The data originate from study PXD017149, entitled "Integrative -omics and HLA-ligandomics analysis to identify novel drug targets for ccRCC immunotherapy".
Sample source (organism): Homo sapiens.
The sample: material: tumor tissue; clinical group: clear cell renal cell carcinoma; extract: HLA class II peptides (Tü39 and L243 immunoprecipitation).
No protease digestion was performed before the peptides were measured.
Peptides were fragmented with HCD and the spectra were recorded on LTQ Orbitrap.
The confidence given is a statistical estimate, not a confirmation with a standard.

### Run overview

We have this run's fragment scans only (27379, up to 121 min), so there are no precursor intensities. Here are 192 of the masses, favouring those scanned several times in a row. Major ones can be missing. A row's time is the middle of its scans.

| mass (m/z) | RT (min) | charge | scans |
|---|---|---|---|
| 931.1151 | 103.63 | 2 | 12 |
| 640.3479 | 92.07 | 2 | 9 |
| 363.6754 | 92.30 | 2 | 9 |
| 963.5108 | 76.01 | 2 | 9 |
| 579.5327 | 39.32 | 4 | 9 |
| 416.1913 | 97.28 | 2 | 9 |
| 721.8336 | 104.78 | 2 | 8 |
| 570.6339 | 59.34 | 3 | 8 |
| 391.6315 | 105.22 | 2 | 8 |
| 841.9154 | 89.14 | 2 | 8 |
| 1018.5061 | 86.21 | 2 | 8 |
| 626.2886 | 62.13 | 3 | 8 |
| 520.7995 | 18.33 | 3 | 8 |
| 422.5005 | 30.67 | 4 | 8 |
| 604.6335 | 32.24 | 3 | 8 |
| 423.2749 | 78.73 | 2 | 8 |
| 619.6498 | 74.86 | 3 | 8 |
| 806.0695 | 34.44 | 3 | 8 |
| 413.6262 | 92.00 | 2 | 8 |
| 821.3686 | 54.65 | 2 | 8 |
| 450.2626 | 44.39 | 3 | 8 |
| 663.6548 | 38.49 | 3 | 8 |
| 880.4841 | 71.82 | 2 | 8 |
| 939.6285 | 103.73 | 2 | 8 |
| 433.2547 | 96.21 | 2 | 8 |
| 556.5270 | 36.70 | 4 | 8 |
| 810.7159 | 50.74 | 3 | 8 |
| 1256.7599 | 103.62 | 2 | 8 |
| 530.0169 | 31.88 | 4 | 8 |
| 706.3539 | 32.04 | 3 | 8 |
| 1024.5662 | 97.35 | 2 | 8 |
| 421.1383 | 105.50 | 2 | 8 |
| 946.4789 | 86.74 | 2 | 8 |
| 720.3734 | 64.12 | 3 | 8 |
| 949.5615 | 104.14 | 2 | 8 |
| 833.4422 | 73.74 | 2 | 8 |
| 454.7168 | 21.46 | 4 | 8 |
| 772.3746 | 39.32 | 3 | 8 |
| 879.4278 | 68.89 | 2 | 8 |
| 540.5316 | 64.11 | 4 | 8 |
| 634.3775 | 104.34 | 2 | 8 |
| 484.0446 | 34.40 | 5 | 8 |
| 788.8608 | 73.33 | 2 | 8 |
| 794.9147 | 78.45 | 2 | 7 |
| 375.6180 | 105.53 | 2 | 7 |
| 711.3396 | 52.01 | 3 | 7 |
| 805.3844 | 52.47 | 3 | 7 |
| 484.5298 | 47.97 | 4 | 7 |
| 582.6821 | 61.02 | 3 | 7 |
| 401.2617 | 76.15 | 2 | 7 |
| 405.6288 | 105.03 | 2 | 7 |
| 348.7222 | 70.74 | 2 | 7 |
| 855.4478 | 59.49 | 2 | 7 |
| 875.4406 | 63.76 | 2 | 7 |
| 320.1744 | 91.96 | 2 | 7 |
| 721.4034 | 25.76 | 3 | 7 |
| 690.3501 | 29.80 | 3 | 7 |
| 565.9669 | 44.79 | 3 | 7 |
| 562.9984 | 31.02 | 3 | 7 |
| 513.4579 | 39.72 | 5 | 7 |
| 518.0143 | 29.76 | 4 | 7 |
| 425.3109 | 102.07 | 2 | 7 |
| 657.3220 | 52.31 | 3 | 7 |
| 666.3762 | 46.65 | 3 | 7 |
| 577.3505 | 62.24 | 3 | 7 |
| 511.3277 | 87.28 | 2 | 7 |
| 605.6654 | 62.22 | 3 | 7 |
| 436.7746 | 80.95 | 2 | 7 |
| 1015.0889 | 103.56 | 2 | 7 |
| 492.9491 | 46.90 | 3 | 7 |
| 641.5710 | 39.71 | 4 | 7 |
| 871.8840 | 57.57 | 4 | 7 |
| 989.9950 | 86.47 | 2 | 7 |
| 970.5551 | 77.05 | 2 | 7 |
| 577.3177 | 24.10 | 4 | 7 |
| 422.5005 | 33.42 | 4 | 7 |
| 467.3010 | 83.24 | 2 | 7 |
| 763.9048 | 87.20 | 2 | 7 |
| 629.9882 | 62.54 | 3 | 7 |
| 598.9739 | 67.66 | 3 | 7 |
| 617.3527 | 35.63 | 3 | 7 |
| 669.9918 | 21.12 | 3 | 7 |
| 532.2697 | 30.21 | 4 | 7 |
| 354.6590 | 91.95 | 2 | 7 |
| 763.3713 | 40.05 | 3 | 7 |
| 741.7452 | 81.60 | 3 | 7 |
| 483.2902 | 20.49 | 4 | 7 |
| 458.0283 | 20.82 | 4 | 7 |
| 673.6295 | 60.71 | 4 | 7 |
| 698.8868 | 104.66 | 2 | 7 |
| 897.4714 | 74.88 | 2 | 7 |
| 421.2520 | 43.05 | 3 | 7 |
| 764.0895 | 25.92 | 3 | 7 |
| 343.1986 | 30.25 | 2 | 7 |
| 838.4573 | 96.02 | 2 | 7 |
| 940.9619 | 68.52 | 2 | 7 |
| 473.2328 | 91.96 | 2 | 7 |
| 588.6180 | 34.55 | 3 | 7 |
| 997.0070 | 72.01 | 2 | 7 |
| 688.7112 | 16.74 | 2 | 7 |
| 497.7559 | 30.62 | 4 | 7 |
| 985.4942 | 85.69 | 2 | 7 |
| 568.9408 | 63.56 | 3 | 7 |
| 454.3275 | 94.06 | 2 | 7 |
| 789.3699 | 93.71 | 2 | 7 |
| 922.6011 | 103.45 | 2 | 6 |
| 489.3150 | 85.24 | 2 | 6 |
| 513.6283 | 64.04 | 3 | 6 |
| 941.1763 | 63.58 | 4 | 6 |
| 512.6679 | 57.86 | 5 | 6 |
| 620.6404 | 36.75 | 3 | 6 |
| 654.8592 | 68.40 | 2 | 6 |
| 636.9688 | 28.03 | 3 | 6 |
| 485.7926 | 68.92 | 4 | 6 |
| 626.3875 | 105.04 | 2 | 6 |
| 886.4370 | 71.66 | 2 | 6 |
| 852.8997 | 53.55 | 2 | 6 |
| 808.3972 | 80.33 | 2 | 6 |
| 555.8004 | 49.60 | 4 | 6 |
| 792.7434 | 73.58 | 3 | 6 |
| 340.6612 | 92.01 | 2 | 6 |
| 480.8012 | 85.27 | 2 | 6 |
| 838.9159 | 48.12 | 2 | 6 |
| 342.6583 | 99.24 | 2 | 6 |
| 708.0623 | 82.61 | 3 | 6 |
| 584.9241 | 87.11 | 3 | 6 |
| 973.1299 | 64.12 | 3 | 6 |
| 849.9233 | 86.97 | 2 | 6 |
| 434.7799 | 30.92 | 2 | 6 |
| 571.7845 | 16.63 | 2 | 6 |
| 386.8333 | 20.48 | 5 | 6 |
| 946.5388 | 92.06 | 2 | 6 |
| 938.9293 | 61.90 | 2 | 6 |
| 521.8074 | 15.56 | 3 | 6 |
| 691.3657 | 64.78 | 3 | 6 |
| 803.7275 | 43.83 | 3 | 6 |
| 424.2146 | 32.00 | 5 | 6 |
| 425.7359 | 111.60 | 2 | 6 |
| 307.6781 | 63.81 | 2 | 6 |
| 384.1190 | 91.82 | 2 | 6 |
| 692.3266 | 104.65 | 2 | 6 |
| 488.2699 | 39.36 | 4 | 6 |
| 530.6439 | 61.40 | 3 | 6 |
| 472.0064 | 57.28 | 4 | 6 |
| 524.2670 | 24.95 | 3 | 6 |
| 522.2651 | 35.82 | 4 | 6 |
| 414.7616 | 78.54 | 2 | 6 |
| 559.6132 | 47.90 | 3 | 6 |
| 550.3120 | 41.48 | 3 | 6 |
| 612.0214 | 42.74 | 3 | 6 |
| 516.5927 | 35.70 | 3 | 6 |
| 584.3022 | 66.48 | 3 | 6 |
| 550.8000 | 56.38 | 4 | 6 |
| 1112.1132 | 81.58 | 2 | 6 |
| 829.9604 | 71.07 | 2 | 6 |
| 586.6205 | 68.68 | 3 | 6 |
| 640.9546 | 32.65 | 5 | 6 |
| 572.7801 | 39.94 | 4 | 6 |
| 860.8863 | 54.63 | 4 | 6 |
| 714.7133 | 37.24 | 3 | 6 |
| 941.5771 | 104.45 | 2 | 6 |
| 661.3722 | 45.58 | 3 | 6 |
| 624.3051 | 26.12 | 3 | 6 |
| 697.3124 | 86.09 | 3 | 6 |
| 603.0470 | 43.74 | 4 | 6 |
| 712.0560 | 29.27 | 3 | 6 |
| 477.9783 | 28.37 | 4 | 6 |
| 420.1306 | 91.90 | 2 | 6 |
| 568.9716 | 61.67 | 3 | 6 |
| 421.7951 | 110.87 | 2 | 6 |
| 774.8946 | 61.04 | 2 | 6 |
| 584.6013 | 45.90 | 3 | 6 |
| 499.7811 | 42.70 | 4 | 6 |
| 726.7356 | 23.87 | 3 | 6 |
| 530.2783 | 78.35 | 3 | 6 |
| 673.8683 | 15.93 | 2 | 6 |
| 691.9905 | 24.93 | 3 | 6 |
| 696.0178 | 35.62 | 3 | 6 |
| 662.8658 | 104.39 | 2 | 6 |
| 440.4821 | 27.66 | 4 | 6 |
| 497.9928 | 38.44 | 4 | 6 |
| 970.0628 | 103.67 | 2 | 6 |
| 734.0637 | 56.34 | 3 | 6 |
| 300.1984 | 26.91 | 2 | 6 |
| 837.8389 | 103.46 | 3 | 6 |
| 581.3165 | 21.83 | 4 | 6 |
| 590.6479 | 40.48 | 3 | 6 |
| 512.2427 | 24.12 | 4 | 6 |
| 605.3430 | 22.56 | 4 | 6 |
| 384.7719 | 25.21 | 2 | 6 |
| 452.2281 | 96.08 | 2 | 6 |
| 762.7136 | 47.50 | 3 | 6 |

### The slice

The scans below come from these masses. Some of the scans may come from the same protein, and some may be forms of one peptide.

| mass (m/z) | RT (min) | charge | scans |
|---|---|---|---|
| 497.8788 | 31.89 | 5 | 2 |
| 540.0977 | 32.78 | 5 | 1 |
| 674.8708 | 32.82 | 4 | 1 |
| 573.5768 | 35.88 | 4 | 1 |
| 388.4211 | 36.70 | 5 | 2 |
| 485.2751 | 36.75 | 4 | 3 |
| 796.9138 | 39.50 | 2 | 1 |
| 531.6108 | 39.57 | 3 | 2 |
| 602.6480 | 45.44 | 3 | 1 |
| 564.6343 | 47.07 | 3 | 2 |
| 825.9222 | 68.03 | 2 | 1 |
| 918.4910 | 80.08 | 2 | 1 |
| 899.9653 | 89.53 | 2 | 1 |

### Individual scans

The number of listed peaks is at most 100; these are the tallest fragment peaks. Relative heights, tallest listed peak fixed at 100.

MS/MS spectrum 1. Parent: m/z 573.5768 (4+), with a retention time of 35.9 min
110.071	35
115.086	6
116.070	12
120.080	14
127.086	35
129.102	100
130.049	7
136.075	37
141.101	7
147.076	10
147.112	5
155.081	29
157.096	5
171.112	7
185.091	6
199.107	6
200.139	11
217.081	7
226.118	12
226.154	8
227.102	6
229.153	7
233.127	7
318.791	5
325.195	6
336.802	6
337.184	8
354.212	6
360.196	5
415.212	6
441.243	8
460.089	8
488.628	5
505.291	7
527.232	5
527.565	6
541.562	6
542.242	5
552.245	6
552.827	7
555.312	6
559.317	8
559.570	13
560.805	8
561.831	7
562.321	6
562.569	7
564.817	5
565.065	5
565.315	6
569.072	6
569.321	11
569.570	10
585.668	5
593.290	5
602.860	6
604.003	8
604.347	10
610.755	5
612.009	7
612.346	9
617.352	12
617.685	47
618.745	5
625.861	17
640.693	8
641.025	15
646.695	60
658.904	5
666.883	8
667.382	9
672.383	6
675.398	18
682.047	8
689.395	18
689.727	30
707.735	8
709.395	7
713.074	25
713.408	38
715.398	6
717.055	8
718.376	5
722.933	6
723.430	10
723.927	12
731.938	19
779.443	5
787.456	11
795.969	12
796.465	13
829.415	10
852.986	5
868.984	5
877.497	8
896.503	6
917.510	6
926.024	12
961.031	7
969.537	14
Leading candidate: GPAKSPYQLVLQHSRLRGRQ
Confidence: secure
Source protein: Transforming growth factor-beta-induced protein ig-h3 (TGFBI, Q15582)
What each peak is:
- 147.08: y1
- 360.20: y3
- 505.29: y8^2
- 569.32: y9^2
- 625.86: y10^2
- 675.40: y11^2
- 731.94: y12^2
- 795.97: y13^2
- 877.50: y14^2
- 926.02: y15^2
- 617.69: y15^3
- 969.54: y16^2
- 646.70: y16^3
- 689.40: y17^3
- 713.07: y18^3
- 559.32: y19^4
- 155.08: b2
- 226.12: b3
- 354.21: b4
- 441.24: b5
- 829.42: b8
- 415.21: b8^2
- 130.05: y1-NH3
- 560.81: y9-NH3^2
- 617.35: y10-NH3^2
- 666.88: y11-NH3^2
- 722.93: y12-H2O^2
- 723.43: y12-NH3^2
- 787.46: y13-NH3^2
- 868.98: y14-NH3^2
- 917.51: y15-NH3^2
- 961.03: y16-NH3^2
- 337.18: b4-NH3
- 127.09: a2
- 569.07: p-H2O^4
- 157.10: int(SP-CO)
- 185.09: int(SP)
- 200.14: int(AK)
- 110.07: H immonium
- 136.08: Y immonium
- 559.57: y19^4 iso1
- 667.38: y11-NH3^2 iso1
- 689.73: y17^3 iso1
- 713.41: y18^3 iso1
- 723.93: y12-NH3^2 iso1
- 796.47: y13^2 iso1

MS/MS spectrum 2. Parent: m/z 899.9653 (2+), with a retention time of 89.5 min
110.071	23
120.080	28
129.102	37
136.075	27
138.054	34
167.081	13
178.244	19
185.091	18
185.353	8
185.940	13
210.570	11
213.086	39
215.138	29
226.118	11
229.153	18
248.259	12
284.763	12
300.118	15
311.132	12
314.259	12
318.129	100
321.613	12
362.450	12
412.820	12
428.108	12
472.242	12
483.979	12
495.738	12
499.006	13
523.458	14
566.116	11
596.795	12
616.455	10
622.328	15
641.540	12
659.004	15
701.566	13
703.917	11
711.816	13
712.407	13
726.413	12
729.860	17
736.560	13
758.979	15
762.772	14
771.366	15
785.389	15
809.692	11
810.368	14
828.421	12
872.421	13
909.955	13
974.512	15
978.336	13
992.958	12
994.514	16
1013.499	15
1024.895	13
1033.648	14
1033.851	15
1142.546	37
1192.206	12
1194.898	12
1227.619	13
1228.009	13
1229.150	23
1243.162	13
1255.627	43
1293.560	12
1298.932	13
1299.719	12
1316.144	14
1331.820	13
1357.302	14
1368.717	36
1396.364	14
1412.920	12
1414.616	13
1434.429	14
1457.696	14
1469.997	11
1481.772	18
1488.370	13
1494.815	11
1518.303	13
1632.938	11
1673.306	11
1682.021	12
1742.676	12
Leading candidate: TNGVIHYIDELLIPDS
Confidence: probable
Source protein: Transforming growth factor-beta-induced protein ig-h3 (TGFBI, Q15582)
What each peak is:
- 318.13: y3
- 622.33: b6
- 785.39: b7
- 1013.50: b9
- 1142.55: b10
- 1255.63: b11
- 1368.72: b12
- 300.12: y3-H2O
- 110.07: H immonium
- 136.08: Y immonium

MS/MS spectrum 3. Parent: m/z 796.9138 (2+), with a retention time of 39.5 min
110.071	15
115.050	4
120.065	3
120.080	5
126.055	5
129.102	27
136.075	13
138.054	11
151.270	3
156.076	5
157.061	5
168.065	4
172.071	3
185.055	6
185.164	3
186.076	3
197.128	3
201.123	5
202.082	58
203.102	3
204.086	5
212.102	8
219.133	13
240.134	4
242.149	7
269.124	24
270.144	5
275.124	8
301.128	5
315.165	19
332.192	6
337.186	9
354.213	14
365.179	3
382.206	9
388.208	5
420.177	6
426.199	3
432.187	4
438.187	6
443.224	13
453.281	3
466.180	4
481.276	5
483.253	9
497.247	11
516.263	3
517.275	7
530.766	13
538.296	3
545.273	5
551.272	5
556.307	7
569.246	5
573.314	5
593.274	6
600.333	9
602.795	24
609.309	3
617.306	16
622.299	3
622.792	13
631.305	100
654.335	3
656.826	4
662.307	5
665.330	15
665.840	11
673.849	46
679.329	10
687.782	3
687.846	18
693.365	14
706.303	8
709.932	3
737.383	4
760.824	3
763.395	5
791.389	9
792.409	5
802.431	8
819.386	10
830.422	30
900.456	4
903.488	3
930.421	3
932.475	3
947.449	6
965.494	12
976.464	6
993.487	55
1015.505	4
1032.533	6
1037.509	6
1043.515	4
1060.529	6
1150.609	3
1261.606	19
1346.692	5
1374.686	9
Leading candidate: SNIQIHHYPNGIVT
Confidence: secure
Source protein: Transforming growth factor-beta-induced protein ig-h3 (TGFBI, Q15582)
What each peak is:
- 120.07: y1
- 219.13: y2
- 600.33: y6
- 763.40: y7
- 900.46: y8
- 1037.51: y9
- 202.08: b2
- 315.17: b3
- 443.22: b4
- 556.31: b5
- 693.37: b6
- 830.42: b7
- 993.49: b8
- 497.25: b8^2
- 602.80: b10^2
- 1261.61: b11
- 631.31: b11^2
- 1374.69: b12
- 687.85: b12^2
- 737.38: b13^2
- 201.12: y2-H2O
- 185.06: b2-NH3
- 426.20: b4-NH3
- 538.30: b5-H2O
- 976.46: b8-NH3
- 622.30: b11-H2O^2
- 622.79: b11-NH3^2
- 679.33: b12-NH3^2
- 802.43: a7
- 965.49: a8
- 1346.69: a12
- 172.07: int(NG)
- 212.10: int(PN)
- 242.15: int(IQ)
- 269.12: int(PNG)
- 275.12: int(HH)
- 301.13: int(HY)
- 382.21: int(PNGI)
- 388.21: int(IHH)
- 432.19: int(YPNG)
- 438.19: int(HHY)
- 481.28: int(PNGIV)
- 516.26: int(QIHH)
- 551.27: int(IHHY)
- 110.07: H immonium
- 136.08: Y immonium

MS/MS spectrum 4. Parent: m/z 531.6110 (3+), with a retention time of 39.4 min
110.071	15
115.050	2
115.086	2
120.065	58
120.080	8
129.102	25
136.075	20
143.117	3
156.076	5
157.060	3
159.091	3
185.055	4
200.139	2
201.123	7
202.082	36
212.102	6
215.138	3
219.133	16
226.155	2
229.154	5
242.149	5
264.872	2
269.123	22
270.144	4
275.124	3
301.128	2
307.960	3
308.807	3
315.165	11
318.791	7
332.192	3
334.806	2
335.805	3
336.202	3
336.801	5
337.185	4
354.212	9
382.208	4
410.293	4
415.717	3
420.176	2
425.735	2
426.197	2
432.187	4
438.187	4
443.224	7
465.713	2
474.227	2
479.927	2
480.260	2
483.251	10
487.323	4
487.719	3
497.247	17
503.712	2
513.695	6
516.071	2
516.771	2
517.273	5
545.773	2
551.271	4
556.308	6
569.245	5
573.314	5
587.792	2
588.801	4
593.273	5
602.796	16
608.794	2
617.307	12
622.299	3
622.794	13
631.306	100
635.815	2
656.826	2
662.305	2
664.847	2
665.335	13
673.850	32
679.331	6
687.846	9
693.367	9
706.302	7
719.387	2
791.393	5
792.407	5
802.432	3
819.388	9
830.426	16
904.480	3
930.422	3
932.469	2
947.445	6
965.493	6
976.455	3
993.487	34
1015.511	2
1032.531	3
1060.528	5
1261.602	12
The same neutral mass as scan 3, in a different charge state and at about the same time. Recurring here: scan 3's b8, b8^2, b10^2, b11, b11^2, b12^2, y1 and y2.
Leading candidate: SNIQIHHYPNGIVT
Confidence: secure
Source protein: Transforming growth factor-beta-induced protein ig-h3 (TGFBI, Q15582)
What each peak is:
- 120.07: y1
- 219.13: y2
- 202.08: b2
- 315.17: b3
- 443.22: b4
- 556.31: b5
- 693.37: b6
- 830.43: b7
- 415.72: b7^2
- 993.49: b8
- 497.25: b8^2
- 545.77: b9^2
- 602.80: b10^2
- 1261.60: b11
- 631.31: b11^2
- 687.85: b12^2
- 201.12: y2-H2O
- 185.06: b2-NH3
- 426.20: b4-NH3
- 976.46: b8-NH3
- 622.30: b11-H2O^2
- 622.79: b11-NH3^2
- 679.33: b12-NH3^2
- 802.43: a7
- 965.49: a8
- 212.10: int(PN)
- 242.15: int(IQ)
- 269.12: int(PNG)
- 275.12: int(HH)
- 301.13: int(HY)
- 382.21: int(PNGI)
- 432.19: int(YPNG)
- 438.19: int(HHY)
- 551.27: int(IHHY)
- 110.07: H immonium
- 136.08: Y immonium

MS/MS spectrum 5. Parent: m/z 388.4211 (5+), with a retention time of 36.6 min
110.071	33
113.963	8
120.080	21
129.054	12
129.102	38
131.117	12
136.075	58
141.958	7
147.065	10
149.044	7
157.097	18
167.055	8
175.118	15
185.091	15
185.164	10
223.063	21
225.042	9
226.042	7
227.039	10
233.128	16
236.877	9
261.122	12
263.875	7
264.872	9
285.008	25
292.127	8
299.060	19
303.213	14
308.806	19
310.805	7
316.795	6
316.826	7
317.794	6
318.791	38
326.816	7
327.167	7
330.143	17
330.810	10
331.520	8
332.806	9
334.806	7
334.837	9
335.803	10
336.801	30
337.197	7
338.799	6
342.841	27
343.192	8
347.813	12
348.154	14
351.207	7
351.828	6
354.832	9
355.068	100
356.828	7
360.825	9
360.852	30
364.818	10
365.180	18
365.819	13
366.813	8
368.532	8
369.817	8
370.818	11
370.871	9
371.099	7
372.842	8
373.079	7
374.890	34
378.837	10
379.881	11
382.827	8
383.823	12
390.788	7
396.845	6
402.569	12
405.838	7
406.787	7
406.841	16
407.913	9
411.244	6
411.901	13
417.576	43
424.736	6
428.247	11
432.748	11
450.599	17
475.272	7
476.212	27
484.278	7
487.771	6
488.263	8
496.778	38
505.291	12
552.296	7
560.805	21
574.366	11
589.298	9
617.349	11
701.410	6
Leading candidate: SPYQLVLQHSRLRGRQ
Confidence: probable
Source protein: Transforming growth factor-beta-induced protein ig-h3 (TGFBI, Q15582)
What each peak is:
- 505.29: y8^2
- 337.20: y8^3
- 379.88: y9^3
- 417.58: y10^3
- 450.60: y11^3
- 185.09: b2
- 348.15: b3
- 476.21: b4
- 589.30: b5
- 428.25: y7-NH3^2
- 496.78: y8-NH3^2
- 560.81: y9-NH3^2
- 617.35: y10-NH3^2
- 330.14: b3-H2O
- 157.10: a2
- 110.07: H immonium
- 136.08: Y immonium

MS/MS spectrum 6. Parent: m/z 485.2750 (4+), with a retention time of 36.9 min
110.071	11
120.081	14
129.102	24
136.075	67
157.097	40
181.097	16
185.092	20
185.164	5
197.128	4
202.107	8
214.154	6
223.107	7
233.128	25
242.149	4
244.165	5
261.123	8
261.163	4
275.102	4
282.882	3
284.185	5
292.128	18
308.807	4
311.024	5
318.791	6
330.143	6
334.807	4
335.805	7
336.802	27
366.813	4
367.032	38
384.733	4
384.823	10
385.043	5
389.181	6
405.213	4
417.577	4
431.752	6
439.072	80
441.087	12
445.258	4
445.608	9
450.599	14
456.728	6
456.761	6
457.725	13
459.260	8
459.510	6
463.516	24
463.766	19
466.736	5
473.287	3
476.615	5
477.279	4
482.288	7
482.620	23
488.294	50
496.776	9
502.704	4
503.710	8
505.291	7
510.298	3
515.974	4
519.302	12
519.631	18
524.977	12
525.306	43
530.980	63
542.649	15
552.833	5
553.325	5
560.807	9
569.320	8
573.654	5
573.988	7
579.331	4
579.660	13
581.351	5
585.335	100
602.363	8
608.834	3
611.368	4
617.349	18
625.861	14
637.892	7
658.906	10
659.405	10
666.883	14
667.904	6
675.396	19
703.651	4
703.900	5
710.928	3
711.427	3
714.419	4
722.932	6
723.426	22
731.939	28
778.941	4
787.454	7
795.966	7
The same neutral mass as scan 5, at another charge and at about the same time. Recurring here: scan 5's b2, y8^2, y10^3 and y11^3.
Leading candidate: SPYQLVLQHSRLRGRQ
Confidence: probable
Source protein: Transforming growth factor-beta-induced protein ig-h3 (TGFBI, Q15582)
What each peak is:
- 505.29: y8^2
- 569.32: y9^2
- 625.86: y10^2
- 417.58: y10^3
- 675.40: y11^2
- 450.60: y11^3
- 731.94: y12^2
- 488.29: y12^3
- 795.97: y13^2
- 530.98: y13^3
- 585.34: y14^3
- 463.52: y15^4
- 185.09: b2
- 384.73: y6-NH3^2
- 496.78: y8-NH3^2
- 560.81: y9-NH3^2
- 617.35: y10-NH3^2
- 666.88: y11-NH3^2
- 722.93: y12-H2O^2
- 723.43: y12-NH3^2
- 787.45: y13-NH3^2
- 330.14: b3-H2O
- 157.10: a2
- 214.15: int(QL-CO)
- 233.13: int(PY-CO)
- 242.15: int(QL)
- 261.12: int(PY)
- 292.13: int(YQ)
- 389.18: int(PYQ)
- 405.21: int(YQL)
- 714.42: int(PYQLVL)
- 110.07: H immonium
- 136.08: Y immonium
- 463.77: y15^4 iso1

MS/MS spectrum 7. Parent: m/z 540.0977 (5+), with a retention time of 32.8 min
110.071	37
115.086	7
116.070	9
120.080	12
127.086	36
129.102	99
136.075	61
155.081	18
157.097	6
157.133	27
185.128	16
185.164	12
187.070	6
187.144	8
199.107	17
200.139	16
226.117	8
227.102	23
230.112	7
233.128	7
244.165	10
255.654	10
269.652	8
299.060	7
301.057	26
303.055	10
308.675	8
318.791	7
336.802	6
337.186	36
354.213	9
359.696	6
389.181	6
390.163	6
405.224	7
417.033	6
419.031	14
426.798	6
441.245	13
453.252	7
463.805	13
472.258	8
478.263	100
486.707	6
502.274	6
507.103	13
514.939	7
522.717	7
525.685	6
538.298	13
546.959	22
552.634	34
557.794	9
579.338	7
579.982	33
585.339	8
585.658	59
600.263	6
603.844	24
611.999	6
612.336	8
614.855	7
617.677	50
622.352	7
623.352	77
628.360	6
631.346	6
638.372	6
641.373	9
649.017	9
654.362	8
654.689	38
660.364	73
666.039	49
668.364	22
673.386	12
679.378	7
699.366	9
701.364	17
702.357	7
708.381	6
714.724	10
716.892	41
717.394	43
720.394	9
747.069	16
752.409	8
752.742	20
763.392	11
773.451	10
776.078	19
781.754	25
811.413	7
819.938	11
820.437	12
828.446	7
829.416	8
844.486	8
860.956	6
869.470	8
Relative to scan 1, this peptide measures about 405.17 Da heavier. Shared peaks include that scan's b2, b3, b4, b5 and b8. Shifted by that mass, divided by the ion's charge: that scan's y10^2 to 828.45 (y14^2 here), y15^3 to 752.74 (y19^3 here), y16^3 to 781.75 (y20^3 here).
Leading candidate: GPAKSPYQLVLQHSRLRGRQHGPN
Confidence: secure
Source protein: Transforming growth factor-beta-induced protein ig-h3 (TGFBI, Q15582)
What each peak is:
- 230.11: y2
- 472.26: y12^3
- 514.94: y13^3
- 828.45: y14^2
- 552.63: y14^3
- 585.66: y15^3
- 623.35: y16^3
- 666.04: y17^3
- 720.39: y18^3
- 752.74: y19^3
- 781.75: y20^3
- 155.08: b2
- 226.12: b3
- 354.21: b4
- 441.25: b5
- 538.30: b6
- 269.65: b6^2
- 701.36: b7
- 829.42: b8
- 699.37: y12-NH3^2
- 763.39: y13-NH3^2
- 819.94: y14-NH3^2
- 869.47: y15-NH3^2
- 337.19: b4-NH3
- 811.41: b8-H2O
- 127.09: a2
- 389.18: int(PYQ)
- 110.07: H immonium
- 136.08: Y immonium
- 820.44: y14-NH3^2 iso1

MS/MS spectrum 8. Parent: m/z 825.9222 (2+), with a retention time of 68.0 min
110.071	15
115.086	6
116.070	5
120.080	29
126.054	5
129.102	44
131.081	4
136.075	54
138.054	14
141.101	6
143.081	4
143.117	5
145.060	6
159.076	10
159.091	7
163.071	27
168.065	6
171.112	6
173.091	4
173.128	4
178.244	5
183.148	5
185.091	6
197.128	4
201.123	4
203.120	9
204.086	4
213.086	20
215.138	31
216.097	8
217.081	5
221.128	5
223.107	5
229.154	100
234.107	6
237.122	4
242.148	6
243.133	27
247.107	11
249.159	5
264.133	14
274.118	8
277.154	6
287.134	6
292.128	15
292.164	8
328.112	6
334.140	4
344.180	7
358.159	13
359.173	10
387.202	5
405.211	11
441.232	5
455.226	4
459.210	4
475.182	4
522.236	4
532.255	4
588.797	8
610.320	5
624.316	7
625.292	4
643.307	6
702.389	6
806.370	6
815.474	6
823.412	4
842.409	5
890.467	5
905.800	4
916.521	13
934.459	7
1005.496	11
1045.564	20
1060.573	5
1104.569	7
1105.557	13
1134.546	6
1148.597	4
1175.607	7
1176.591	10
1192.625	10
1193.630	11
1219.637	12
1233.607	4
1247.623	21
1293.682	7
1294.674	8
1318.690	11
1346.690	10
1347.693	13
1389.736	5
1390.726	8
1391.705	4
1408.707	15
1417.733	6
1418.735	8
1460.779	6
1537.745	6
Leading candidate: IEDTFETLRAAVAASG
Confidence: secure
Source protein: Transforming growth factor-beta-induced protein ig-h3 (TGFBI, Q15582)
What each peak is:
- 163.07: y2
- 234.11: y3
- 702.39: y8
- 815.47: y9
- 916.52: y10
- 1045.56: y11
- 1192.63: y12
- 1293.68: y13
- 1408.71: y14
- 1537.75: y15
- 243.13: b2
- 358.16: b3
- 459.21: b4
- 1105.56: b9
- 1176.59: b10
- 588.80: b10^2
- 1247.62: b11
- 624.32: b11^2
- 1346.69: b12
- 1417.73: b13
- 145.06: y2-H2O
- 216.10: y3-H2O
- 287.13: y4-H2O
- 1175.61: y12-NH3
- 215.14: a2
- 1148.60: a10
- 1219.64: a11
- 1318.69: a12
- 1389.74: a13
- 242.15: int(AAV)
- 344.18: int(ETL)
- 120.08: F immonium
- 1193.63: y12 iso1
- 1294.67: y13 iso1
- 1347.69: b12 iso1
- 1418.74: b13 iso1

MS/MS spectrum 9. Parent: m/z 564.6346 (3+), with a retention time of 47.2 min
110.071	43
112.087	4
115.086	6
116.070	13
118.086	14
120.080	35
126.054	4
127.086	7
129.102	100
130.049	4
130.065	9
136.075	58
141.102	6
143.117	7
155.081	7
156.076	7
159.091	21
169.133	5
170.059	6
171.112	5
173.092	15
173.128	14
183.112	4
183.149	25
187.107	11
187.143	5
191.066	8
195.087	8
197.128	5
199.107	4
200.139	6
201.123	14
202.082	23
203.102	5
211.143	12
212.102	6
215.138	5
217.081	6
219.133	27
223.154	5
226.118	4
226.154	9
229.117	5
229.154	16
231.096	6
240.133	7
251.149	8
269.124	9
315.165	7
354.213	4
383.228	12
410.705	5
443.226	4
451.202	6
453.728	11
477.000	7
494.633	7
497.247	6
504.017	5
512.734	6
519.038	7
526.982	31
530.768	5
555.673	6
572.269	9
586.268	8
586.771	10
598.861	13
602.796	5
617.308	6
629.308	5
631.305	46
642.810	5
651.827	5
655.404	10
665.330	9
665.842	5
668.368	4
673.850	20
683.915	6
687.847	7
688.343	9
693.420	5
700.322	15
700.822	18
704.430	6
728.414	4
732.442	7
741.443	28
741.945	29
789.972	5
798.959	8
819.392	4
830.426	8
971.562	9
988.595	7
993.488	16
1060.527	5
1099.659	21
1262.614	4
Against scan 3, this peptide measures about 99.07 Da heavier. The peaks in common include that scan's b3, b4, b7, b8, b8^2, b10^2, b11^2 and b12^2. Moved by the same mass: scan 3's y1 to 219.13 (y2 here).
Leading candidate: SNIQIHHYPNGIVTV
Confidence: secure
Source protein: Transforming growth factor-beta-induced protein ig-h3 (TGFBI, Q15582)
What each peak is:
- 118.09: y1
- 219.13: y2
- 202.08: b2
- 315.17: b3
- 443.23: b4
- 830.43: b7
- 993.49: b8
- 497.25: b8^2
- 602.80: b10^2
- 631.31: b11^2
- 687.85: b12^2
- 201.12: y2-H2O
- 269.12: int(PNG)
- 110.07: H immonium
- 136.08: Y immonium
- 688.34: b12^2 iso1

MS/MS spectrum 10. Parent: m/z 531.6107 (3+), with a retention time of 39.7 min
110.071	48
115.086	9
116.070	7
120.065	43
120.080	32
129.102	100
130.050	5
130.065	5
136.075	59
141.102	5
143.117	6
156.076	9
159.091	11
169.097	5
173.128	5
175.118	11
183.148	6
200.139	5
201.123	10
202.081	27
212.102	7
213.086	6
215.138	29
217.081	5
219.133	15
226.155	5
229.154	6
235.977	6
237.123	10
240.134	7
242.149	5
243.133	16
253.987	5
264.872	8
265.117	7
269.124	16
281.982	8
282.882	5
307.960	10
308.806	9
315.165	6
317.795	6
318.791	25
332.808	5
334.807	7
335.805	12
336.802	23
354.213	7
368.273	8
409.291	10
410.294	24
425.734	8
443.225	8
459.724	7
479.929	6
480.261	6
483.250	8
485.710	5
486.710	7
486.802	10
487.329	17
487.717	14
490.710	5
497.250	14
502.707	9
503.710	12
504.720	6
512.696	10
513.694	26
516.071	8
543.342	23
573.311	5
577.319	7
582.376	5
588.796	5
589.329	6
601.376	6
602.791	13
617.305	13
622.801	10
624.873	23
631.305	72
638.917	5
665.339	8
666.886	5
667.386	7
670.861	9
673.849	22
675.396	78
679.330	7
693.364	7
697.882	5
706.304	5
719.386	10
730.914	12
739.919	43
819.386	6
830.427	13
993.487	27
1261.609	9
Same precursor as scan 4 and at about the same time. Shared peaks include scan 4's b7, b8, b8^2, b10^2, b11, b11^2, y1 and y2.
Leading candidate: SNIQIHHYPNGIVT
Confidence: secure
Source protein: Transforming growth factor-beta-induced protein ig-h3 (TGFBI, Q15582)
What each peak is:
- 120.07: y1
- 219.13: y2
- 202.08: b2
- 315.17: b3
- 443.23: b4
- 693.36: b6
- 830.43: b7
- 993.49: b8
- 497.25: b8^2
- 602.79: b10^2
- 1261.61: b11
- 631.31: b11^2
- 201.12: y2-H2O
- 679.33: b12-NH3^2
- 269.12: int(PNG)
- 110.07: H immonium
- 136.08: Y immonium

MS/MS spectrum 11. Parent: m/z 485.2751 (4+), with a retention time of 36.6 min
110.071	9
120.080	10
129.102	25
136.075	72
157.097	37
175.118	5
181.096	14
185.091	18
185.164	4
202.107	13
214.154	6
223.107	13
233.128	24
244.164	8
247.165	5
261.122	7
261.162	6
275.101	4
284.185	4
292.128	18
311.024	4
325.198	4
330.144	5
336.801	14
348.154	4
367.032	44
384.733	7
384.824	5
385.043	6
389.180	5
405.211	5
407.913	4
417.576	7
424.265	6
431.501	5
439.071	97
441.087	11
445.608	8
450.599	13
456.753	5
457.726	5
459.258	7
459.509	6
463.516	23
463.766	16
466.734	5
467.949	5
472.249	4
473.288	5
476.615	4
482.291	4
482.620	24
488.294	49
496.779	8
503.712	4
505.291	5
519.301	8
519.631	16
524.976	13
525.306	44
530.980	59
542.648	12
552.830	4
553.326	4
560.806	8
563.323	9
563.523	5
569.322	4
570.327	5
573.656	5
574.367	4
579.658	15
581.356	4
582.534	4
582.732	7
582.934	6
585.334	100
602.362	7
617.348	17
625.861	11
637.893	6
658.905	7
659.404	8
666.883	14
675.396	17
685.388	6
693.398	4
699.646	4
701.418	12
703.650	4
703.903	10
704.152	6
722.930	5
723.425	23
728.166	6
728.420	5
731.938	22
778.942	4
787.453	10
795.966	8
The same precursor as scan 6 and at about the same time. The peaks in common include scan 6's y11^2, y11^3, y12^2, y12^3, y13^2, y13^3, y14^3 and y15^4.
Leading candidate: SPYQLVLQHSRLRGRQ
Confidence: probable
Source protein: Transforming growth factor-beta-induced protein ig-h3 (TGFBI, Q15582)
What each peak is:
- 505.29: y8^2
- 569.32: y9^2
- 625.86: y10^2
- 417.58: y10^3
- 675.40: y11^2
- 450.60: y11^3
- 731.94: y12^2
- 488.29: y12^3
- 795.97: y13^2
- 530.98: y13^3
- 585.33: y14^3
- 463.52: y15^4
- 185.09: b2
- 348.15: b3
- 384.73: y6-NH3^2
- 496.78: y8-NH3^2
- 560.81: y9-NH3^2
- 617.35: y10-NH3^2
- 666.88: y11-NH3^2
- 722.93: y12-H2O^2
- 723.43: y12-NH3^2
- 787.45: y13-NH3^2
- 330.14: b3-H2O
- 157.10: a2
- 233.13: int(PY-CO)
- 261.12: int(PY)
- 292.13: int(YQ)
- 389.18: int(PYQ)
- 405.21: int(YQL)
- 110.07: H immonium
- 136.08: Y immonium
- 463.77: y15^4 iso1

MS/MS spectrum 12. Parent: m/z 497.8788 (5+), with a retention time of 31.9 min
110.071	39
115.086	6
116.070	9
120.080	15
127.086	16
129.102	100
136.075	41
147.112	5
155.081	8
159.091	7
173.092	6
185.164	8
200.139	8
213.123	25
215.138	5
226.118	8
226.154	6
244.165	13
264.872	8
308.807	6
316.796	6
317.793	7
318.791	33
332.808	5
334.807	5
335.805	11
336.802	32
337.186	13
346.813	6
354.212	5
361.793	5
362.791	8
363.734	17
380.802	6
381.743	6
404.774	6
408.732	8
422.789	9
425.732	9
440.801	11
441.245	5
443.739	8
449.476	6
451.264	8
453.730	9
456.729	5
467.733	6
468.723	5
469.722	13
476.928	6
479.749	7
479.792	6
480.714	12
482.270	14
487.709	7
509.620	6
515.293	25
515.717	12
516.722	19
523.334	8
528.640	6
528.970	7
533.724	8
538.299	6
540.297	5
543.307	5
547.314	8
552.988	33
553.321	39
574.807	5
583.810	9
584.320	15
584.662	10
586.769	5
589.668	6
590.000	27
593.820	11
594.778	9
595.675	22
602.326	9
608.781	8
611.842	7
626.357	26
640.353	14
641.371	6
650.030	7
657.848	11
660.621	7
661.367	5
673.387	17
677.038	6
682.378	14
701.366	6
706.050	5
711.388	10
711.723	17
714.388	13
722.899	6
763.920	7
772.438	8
Against scan 1, this peptide measures about 194.08 Da heavier. Recurring here: scan 1's b2, b3, b4 and b5. Moved by the same mass, divided by the ion's charge: scan 1's y8^2 to 602.33 (y10^2 here), y10^2 to 722.90 (y12^2 here), y11^2 to 772.44 (y13^2 here), y15^3 to 682.38 (y17^3 here), y16^3 to 711.39 (y18^3 here).
Leading candidate: GPAKSPYQLVLQHSRLRGRQHG
Confidence: probable
Source protein: Transforming growth factor-beta-induced protein ig-h3 (TGFBI, Q15582)
What each peak is:
- 602.33: y10^2
- 722.90: y12^2
- 482.27: y12^3
- 772.44: y13^2
- 515.29: y13^3
- 552.99: y14^3
- 595.68: y15^3
- 650.03: y16^3
- 682.38: y17^3
- 711.39: y18^3
- 155.08: b2
- 226.12: b3
- 354.21: b4
- 441.25: b5
- 538.30: b6
- 701.37: b7
- 593.82: y10-NH3^2
- 657.85: y11-NH3^2
- 714.39: y12-NH3^2
- 763.92: y13-NH3^2
- 337.19: b4-NH3
- 127.09: a2
- 110.07: H immonium
- 136.08: Y immonium
- 553.32: y14^3 iso1
- 711.72: y18^3 iso1

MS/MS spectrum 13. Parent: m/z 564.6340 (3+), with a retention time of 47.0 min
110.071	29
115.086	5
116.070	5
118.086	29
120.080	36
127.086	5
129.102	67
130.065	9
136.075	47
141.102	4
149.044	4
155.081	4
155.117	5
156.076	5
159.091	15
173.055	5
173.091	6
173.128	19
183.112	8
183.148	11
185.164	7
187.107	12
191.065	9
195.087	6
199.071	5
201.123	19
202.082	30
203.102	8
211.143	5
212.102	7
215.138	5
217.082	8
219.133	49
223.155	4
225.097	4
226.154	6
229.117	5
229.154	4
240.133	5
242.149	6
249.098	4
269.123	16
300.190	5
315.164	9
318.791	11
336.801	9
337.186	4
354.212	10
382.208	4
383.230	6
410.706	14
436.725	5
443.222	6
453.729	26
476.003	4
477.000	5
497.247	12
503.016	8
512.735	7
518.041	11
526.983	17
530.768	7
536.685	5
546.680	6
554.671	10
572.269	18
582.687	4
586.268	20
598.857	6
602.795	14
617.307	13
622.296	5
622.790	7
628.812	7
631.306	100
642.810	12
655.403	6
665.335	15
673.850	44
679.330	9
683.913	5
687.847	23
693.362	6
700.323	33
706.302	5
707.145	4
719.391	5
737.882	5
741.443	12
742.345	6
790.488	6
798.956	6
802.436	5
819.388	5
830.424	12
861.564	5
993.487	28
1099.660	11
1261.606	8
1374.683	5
Same precursor as scan 9 and at about the same time. Recurring here: scan 9's b7, b8, b8^2, b10^2, b11^2, b12^2, y1 and y2.
Leading candidate: SNIQIHHYPNGIVTV
Confidence: secure
Source protein: Transforming growth factor-beta-induced protein ig-h3 (TGFBI, Q15582)
What each peak is:
- 118.09: y1
- 219.13: y2
- 202.08: b2
- 315.16: b3
- 443.22: b4
- 693.36: b6
- 830.42: b7
- 993.49: b8
- 497.25: b8^2
- 602.80: b10^2
- 1261.61: b11
- 631.31: b11^2
- 1374.68: b12
- 687.85: b12^2
- 201.12: y2-H2O
- 300.19: y3-H2O
- 622.30: b11-H2O^2
- 622.79: b11-NH3^2
- 679.33: b12-NH3^2
- 269.12: int(PNG)
- 382.21: int(PNGI)
- 110.07: H immonium
- 136.08: Y immonium

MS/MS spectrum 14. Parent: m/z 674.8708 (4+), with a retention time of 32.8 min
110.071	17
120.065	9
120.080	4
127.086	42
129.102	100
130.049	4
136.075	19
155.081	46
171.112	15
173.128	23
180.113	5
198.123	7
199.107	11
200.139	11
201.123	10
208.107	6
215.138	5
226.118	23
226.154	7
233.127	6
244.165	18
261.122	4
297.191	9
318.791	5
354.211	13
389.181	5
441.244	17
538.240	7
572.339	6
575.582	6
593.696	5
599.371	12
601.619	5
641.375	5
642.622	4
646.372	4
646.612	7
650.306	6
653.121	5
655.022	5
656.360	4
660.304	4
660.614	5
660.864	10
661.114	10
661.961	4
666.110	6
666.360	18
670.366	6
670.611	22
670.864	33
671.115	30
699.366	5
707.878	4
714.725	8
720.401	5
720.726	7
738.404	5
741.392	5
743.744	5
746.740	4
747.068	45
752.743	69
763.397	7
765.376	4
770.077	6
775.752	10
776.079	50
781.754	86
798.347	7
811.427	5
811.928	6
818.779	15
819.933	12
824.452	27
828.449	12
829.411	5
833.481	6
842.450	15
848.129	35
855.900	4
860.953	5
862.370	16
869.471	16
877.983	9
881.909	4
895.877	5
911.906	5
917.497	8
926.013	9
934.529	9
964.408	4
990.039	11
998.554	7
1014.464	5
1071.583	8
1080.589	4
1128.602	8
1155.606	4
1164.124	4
The same neutral mass as scan 7, at another charge and at about the same time. Shared peaks include that scan's b2, b3, b4, b5, b8, y14^2, y19^3 and y20^3.
Leading candidate: GPAKSPYQLVLQHSRLRGRQHGPN
Confidence: probable
Source protein: Transforming growth factor-beta-induced protein ig-h3 (TGFBI, Q15582)
What each peak is:
- 765.38: y7
- 707.88: y12^2
- 828.45: y14^2
- 877.98: y15^2
- 934.53: y16^2
- 998.55: y17^2
- 1128.60: y19^2
- 752.74: y19^3
- 781.75: y20^3
- 824.45: y21^3
- 848.13: y22^3
- 660.61: y23^4
- 155.08: b2
- 226.12: b3
- 354.21: b4
- 441.24: b5
- 829.41: b8
- 699.37: y12-NH3^2
- 763.40: y13-NH3^2
- 819.93: y14-NH3^2
- 869.47: y15-NH3^2
- 926.01: y16-NH3^2
- 990.04: y17-NH3^2
- 208.11: b3-H2O
- 127.09: a2
- 198.12: a3
- 670.37: p-H2O^4
- 670.61: p-NH3^4
- 200.14: int(AK)
- 233.13: int(PY-CO)
- 261.12: int(PY)
- 297.19: int(PAK)
- 389.18: int(PYQ)
- 110.07: H immonium
- 136.08: Y immonium
- 660.86: y23^4 iso1
- 661.11: y23^4 iso2
- 670.86: p-NH3^4 iso1
- 671.12: p-NH3^4 iso2

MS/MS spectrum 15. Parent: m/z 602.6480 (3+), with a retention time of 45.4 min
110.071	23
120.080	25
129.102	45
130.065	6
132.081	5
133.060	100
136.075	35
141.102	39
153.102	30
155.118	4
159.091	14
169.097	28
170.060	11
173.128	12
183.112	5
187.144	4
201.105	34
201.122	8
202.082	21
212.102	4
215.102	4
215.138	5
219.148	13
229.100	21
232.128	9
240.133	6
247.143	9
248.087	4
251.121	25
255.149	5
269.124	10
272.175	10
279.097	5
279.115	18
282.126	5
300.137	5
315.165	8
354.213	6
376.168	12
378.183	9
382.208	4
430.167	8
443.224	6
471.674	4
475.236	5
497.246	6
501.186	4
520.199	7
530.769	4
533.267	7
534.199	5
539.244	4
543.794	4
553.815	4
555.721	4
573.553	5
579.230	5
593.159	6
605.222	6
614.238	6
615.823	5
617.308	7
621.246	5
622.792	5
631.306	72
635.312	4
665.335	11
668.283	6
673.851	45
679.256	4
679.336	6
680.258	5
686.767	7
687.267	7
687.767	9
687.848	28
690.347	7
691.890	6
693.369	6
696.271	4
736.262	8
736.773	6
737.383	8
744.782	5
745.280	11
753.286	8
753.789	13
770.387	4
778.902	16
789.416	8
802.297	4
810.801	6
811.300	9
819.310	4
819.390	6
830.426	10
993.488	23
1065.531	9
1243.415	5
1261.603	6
Compared with scan 9, this peptide measures about 114.04 Da heavier. The peaks in common include that scan's b2, b3, b4, b7, b8, b8^2, b11^2 and b12^2. Moved by the same mass: that scan's y1 to 232.13 (y2 here).
Leading candidate: SNIQIHHYPNGIVTVN
Confidence: secure
Source protein: Transforming growth factor-beta-induced protein ig-h3 (TGFBI, Q15582)
What each peak is:
- 133.06: y1
- 232.13: y2
- 202.08: b2
- 315.17: b3
- 443.22: b4
- 693.37: b6
- 830.43: b7
- 993.49: b8
- 497.25: b8^2
- 1261.60: b11
- 631.31: b11^2
- 687.85: b12^2
- 737.38: b13^2
- 215.10: y2-NH3
- 617.31: y11-NH3^2
- 673.85: y12-NH3^2
- 622.79: b11-NH3^2
- 679.34: b12-NH3^2
- 778.90: b14-H2O^2
- 269.12: int(PNG)
- 382.21: int(PNGI)
- 110.07: H immonium
- 136.08: Y immonium

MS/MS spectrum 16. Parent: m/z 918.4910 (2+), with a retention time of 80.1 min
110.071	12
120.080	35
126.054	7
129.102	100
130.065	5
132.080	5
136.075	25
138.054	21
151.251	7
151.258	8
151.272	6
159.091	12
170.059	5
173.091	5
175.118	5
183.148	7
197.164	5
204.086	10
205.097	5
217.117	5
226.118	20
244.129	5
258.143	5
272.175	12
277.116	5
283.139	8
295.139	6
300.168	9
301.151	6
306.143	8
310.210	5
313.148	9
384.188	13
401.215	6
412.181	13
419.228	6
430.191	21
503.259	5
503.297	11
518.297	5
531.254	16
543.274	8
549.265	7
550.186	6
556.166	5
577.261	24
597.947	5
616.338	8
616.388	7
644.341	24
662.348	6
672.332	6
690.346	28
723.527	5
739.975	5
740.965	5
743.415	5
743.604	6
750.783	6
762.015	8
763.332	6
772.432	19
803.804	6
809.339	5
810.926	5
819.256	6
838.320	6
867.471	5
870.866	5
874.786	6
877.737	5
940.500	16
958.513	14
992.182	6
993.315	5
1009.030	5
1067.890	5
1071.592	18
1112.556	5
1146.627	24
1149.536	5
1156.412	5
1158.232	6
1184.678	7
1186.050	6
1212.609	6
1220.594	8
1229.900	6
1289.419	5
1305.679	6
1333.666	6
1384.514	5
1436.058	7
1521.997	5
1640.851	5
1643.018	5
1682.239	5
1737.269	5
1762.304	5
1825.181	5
Leading candidate: GDKEFLPQSAFLKWLG
Confidence: probable
Source protein: Lysosomal acid lipase/cholesteryl ester hydrolase (LIPA, P38571)
What each peak is:
- 503.30: y4
- 1146.63: y10
- 301.15: b3
- 430.19: b4
- 577.26: b5
- 690.35: b6
- 1220.59: b11
- 1333.67: b12
- 283.14: b3-H2O
- 412.18: b4-H2O
- 672.33: b6-H2O
- 549.27: a5
- 662.35: a6
- 1305.68: a12
- 295.14: int(PQS-H2O)
- 306.14: int(SAF)
- 313.15: int(PQS)
- 384.19: int(PQSA)
- 419.23: int(SAFL)
- 518.30: int(KEFL)
- 531.25: int(PQSAF)
- 644.34: int(PQSAFL)
- 120.08: F immonium
- 159.09: W immonium

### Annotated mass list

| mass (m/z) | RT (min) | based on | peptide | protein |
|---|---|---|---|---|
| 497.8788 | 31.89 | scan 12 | GPAKSPYQLVLQHSRLRGRQHG | TGFBI |
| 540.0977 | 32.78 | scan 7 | GPAKSPYQLVLQHSRLRGRQHGPN | TGFBI |
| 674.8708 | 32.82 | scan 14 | GPAKSPYQLVLQHSRLRGRQHGPN | TGFBI |
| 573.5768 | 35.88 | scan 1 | GPAKSPYQLVLQHSRLRGRQ | TGFBI |
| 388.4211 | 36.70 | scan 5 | SPYQLVLQHSRLRGRQ | TGFBI |
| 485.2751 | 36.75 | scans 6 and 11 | SPYQLVLQHSRLRGRQ | TGFBI |
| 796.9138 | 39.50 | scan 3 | SNIQIHHYPNGIVT | TGFBI |
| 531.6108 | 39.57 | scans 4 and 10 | SNIQIHHYPNGIVT | TGFBI |
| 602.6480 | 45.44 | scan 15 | SNIQIHHYPNGIVTVN | TGFBI |
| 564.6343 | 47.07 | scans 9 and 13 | SNIQIHHYPNGIVTV | TGFBI |
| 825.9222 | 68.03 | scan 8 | IEDTFETLRAAVAASG | TGFBI |
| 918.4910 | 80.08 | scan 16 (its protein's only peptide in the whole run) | GDKEFLPQSAFLKWLG | LIPA (rests on one peptide) |
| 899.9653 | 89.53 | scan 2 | TNGVIHYIDELLIPDS | TGFBI |

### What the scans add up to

- Scans 1, 2, 3, 4, 5, 6, 7, 8, 9, 10, 11, 12, 13, 14 and 15: 9 peptides of Transforming growth factor-beta-induced protein ig-h3 (TGFBI, Q15582). These scans cover residues 24-47, 198-213, 249-264 and 360-375 of its 683 residues.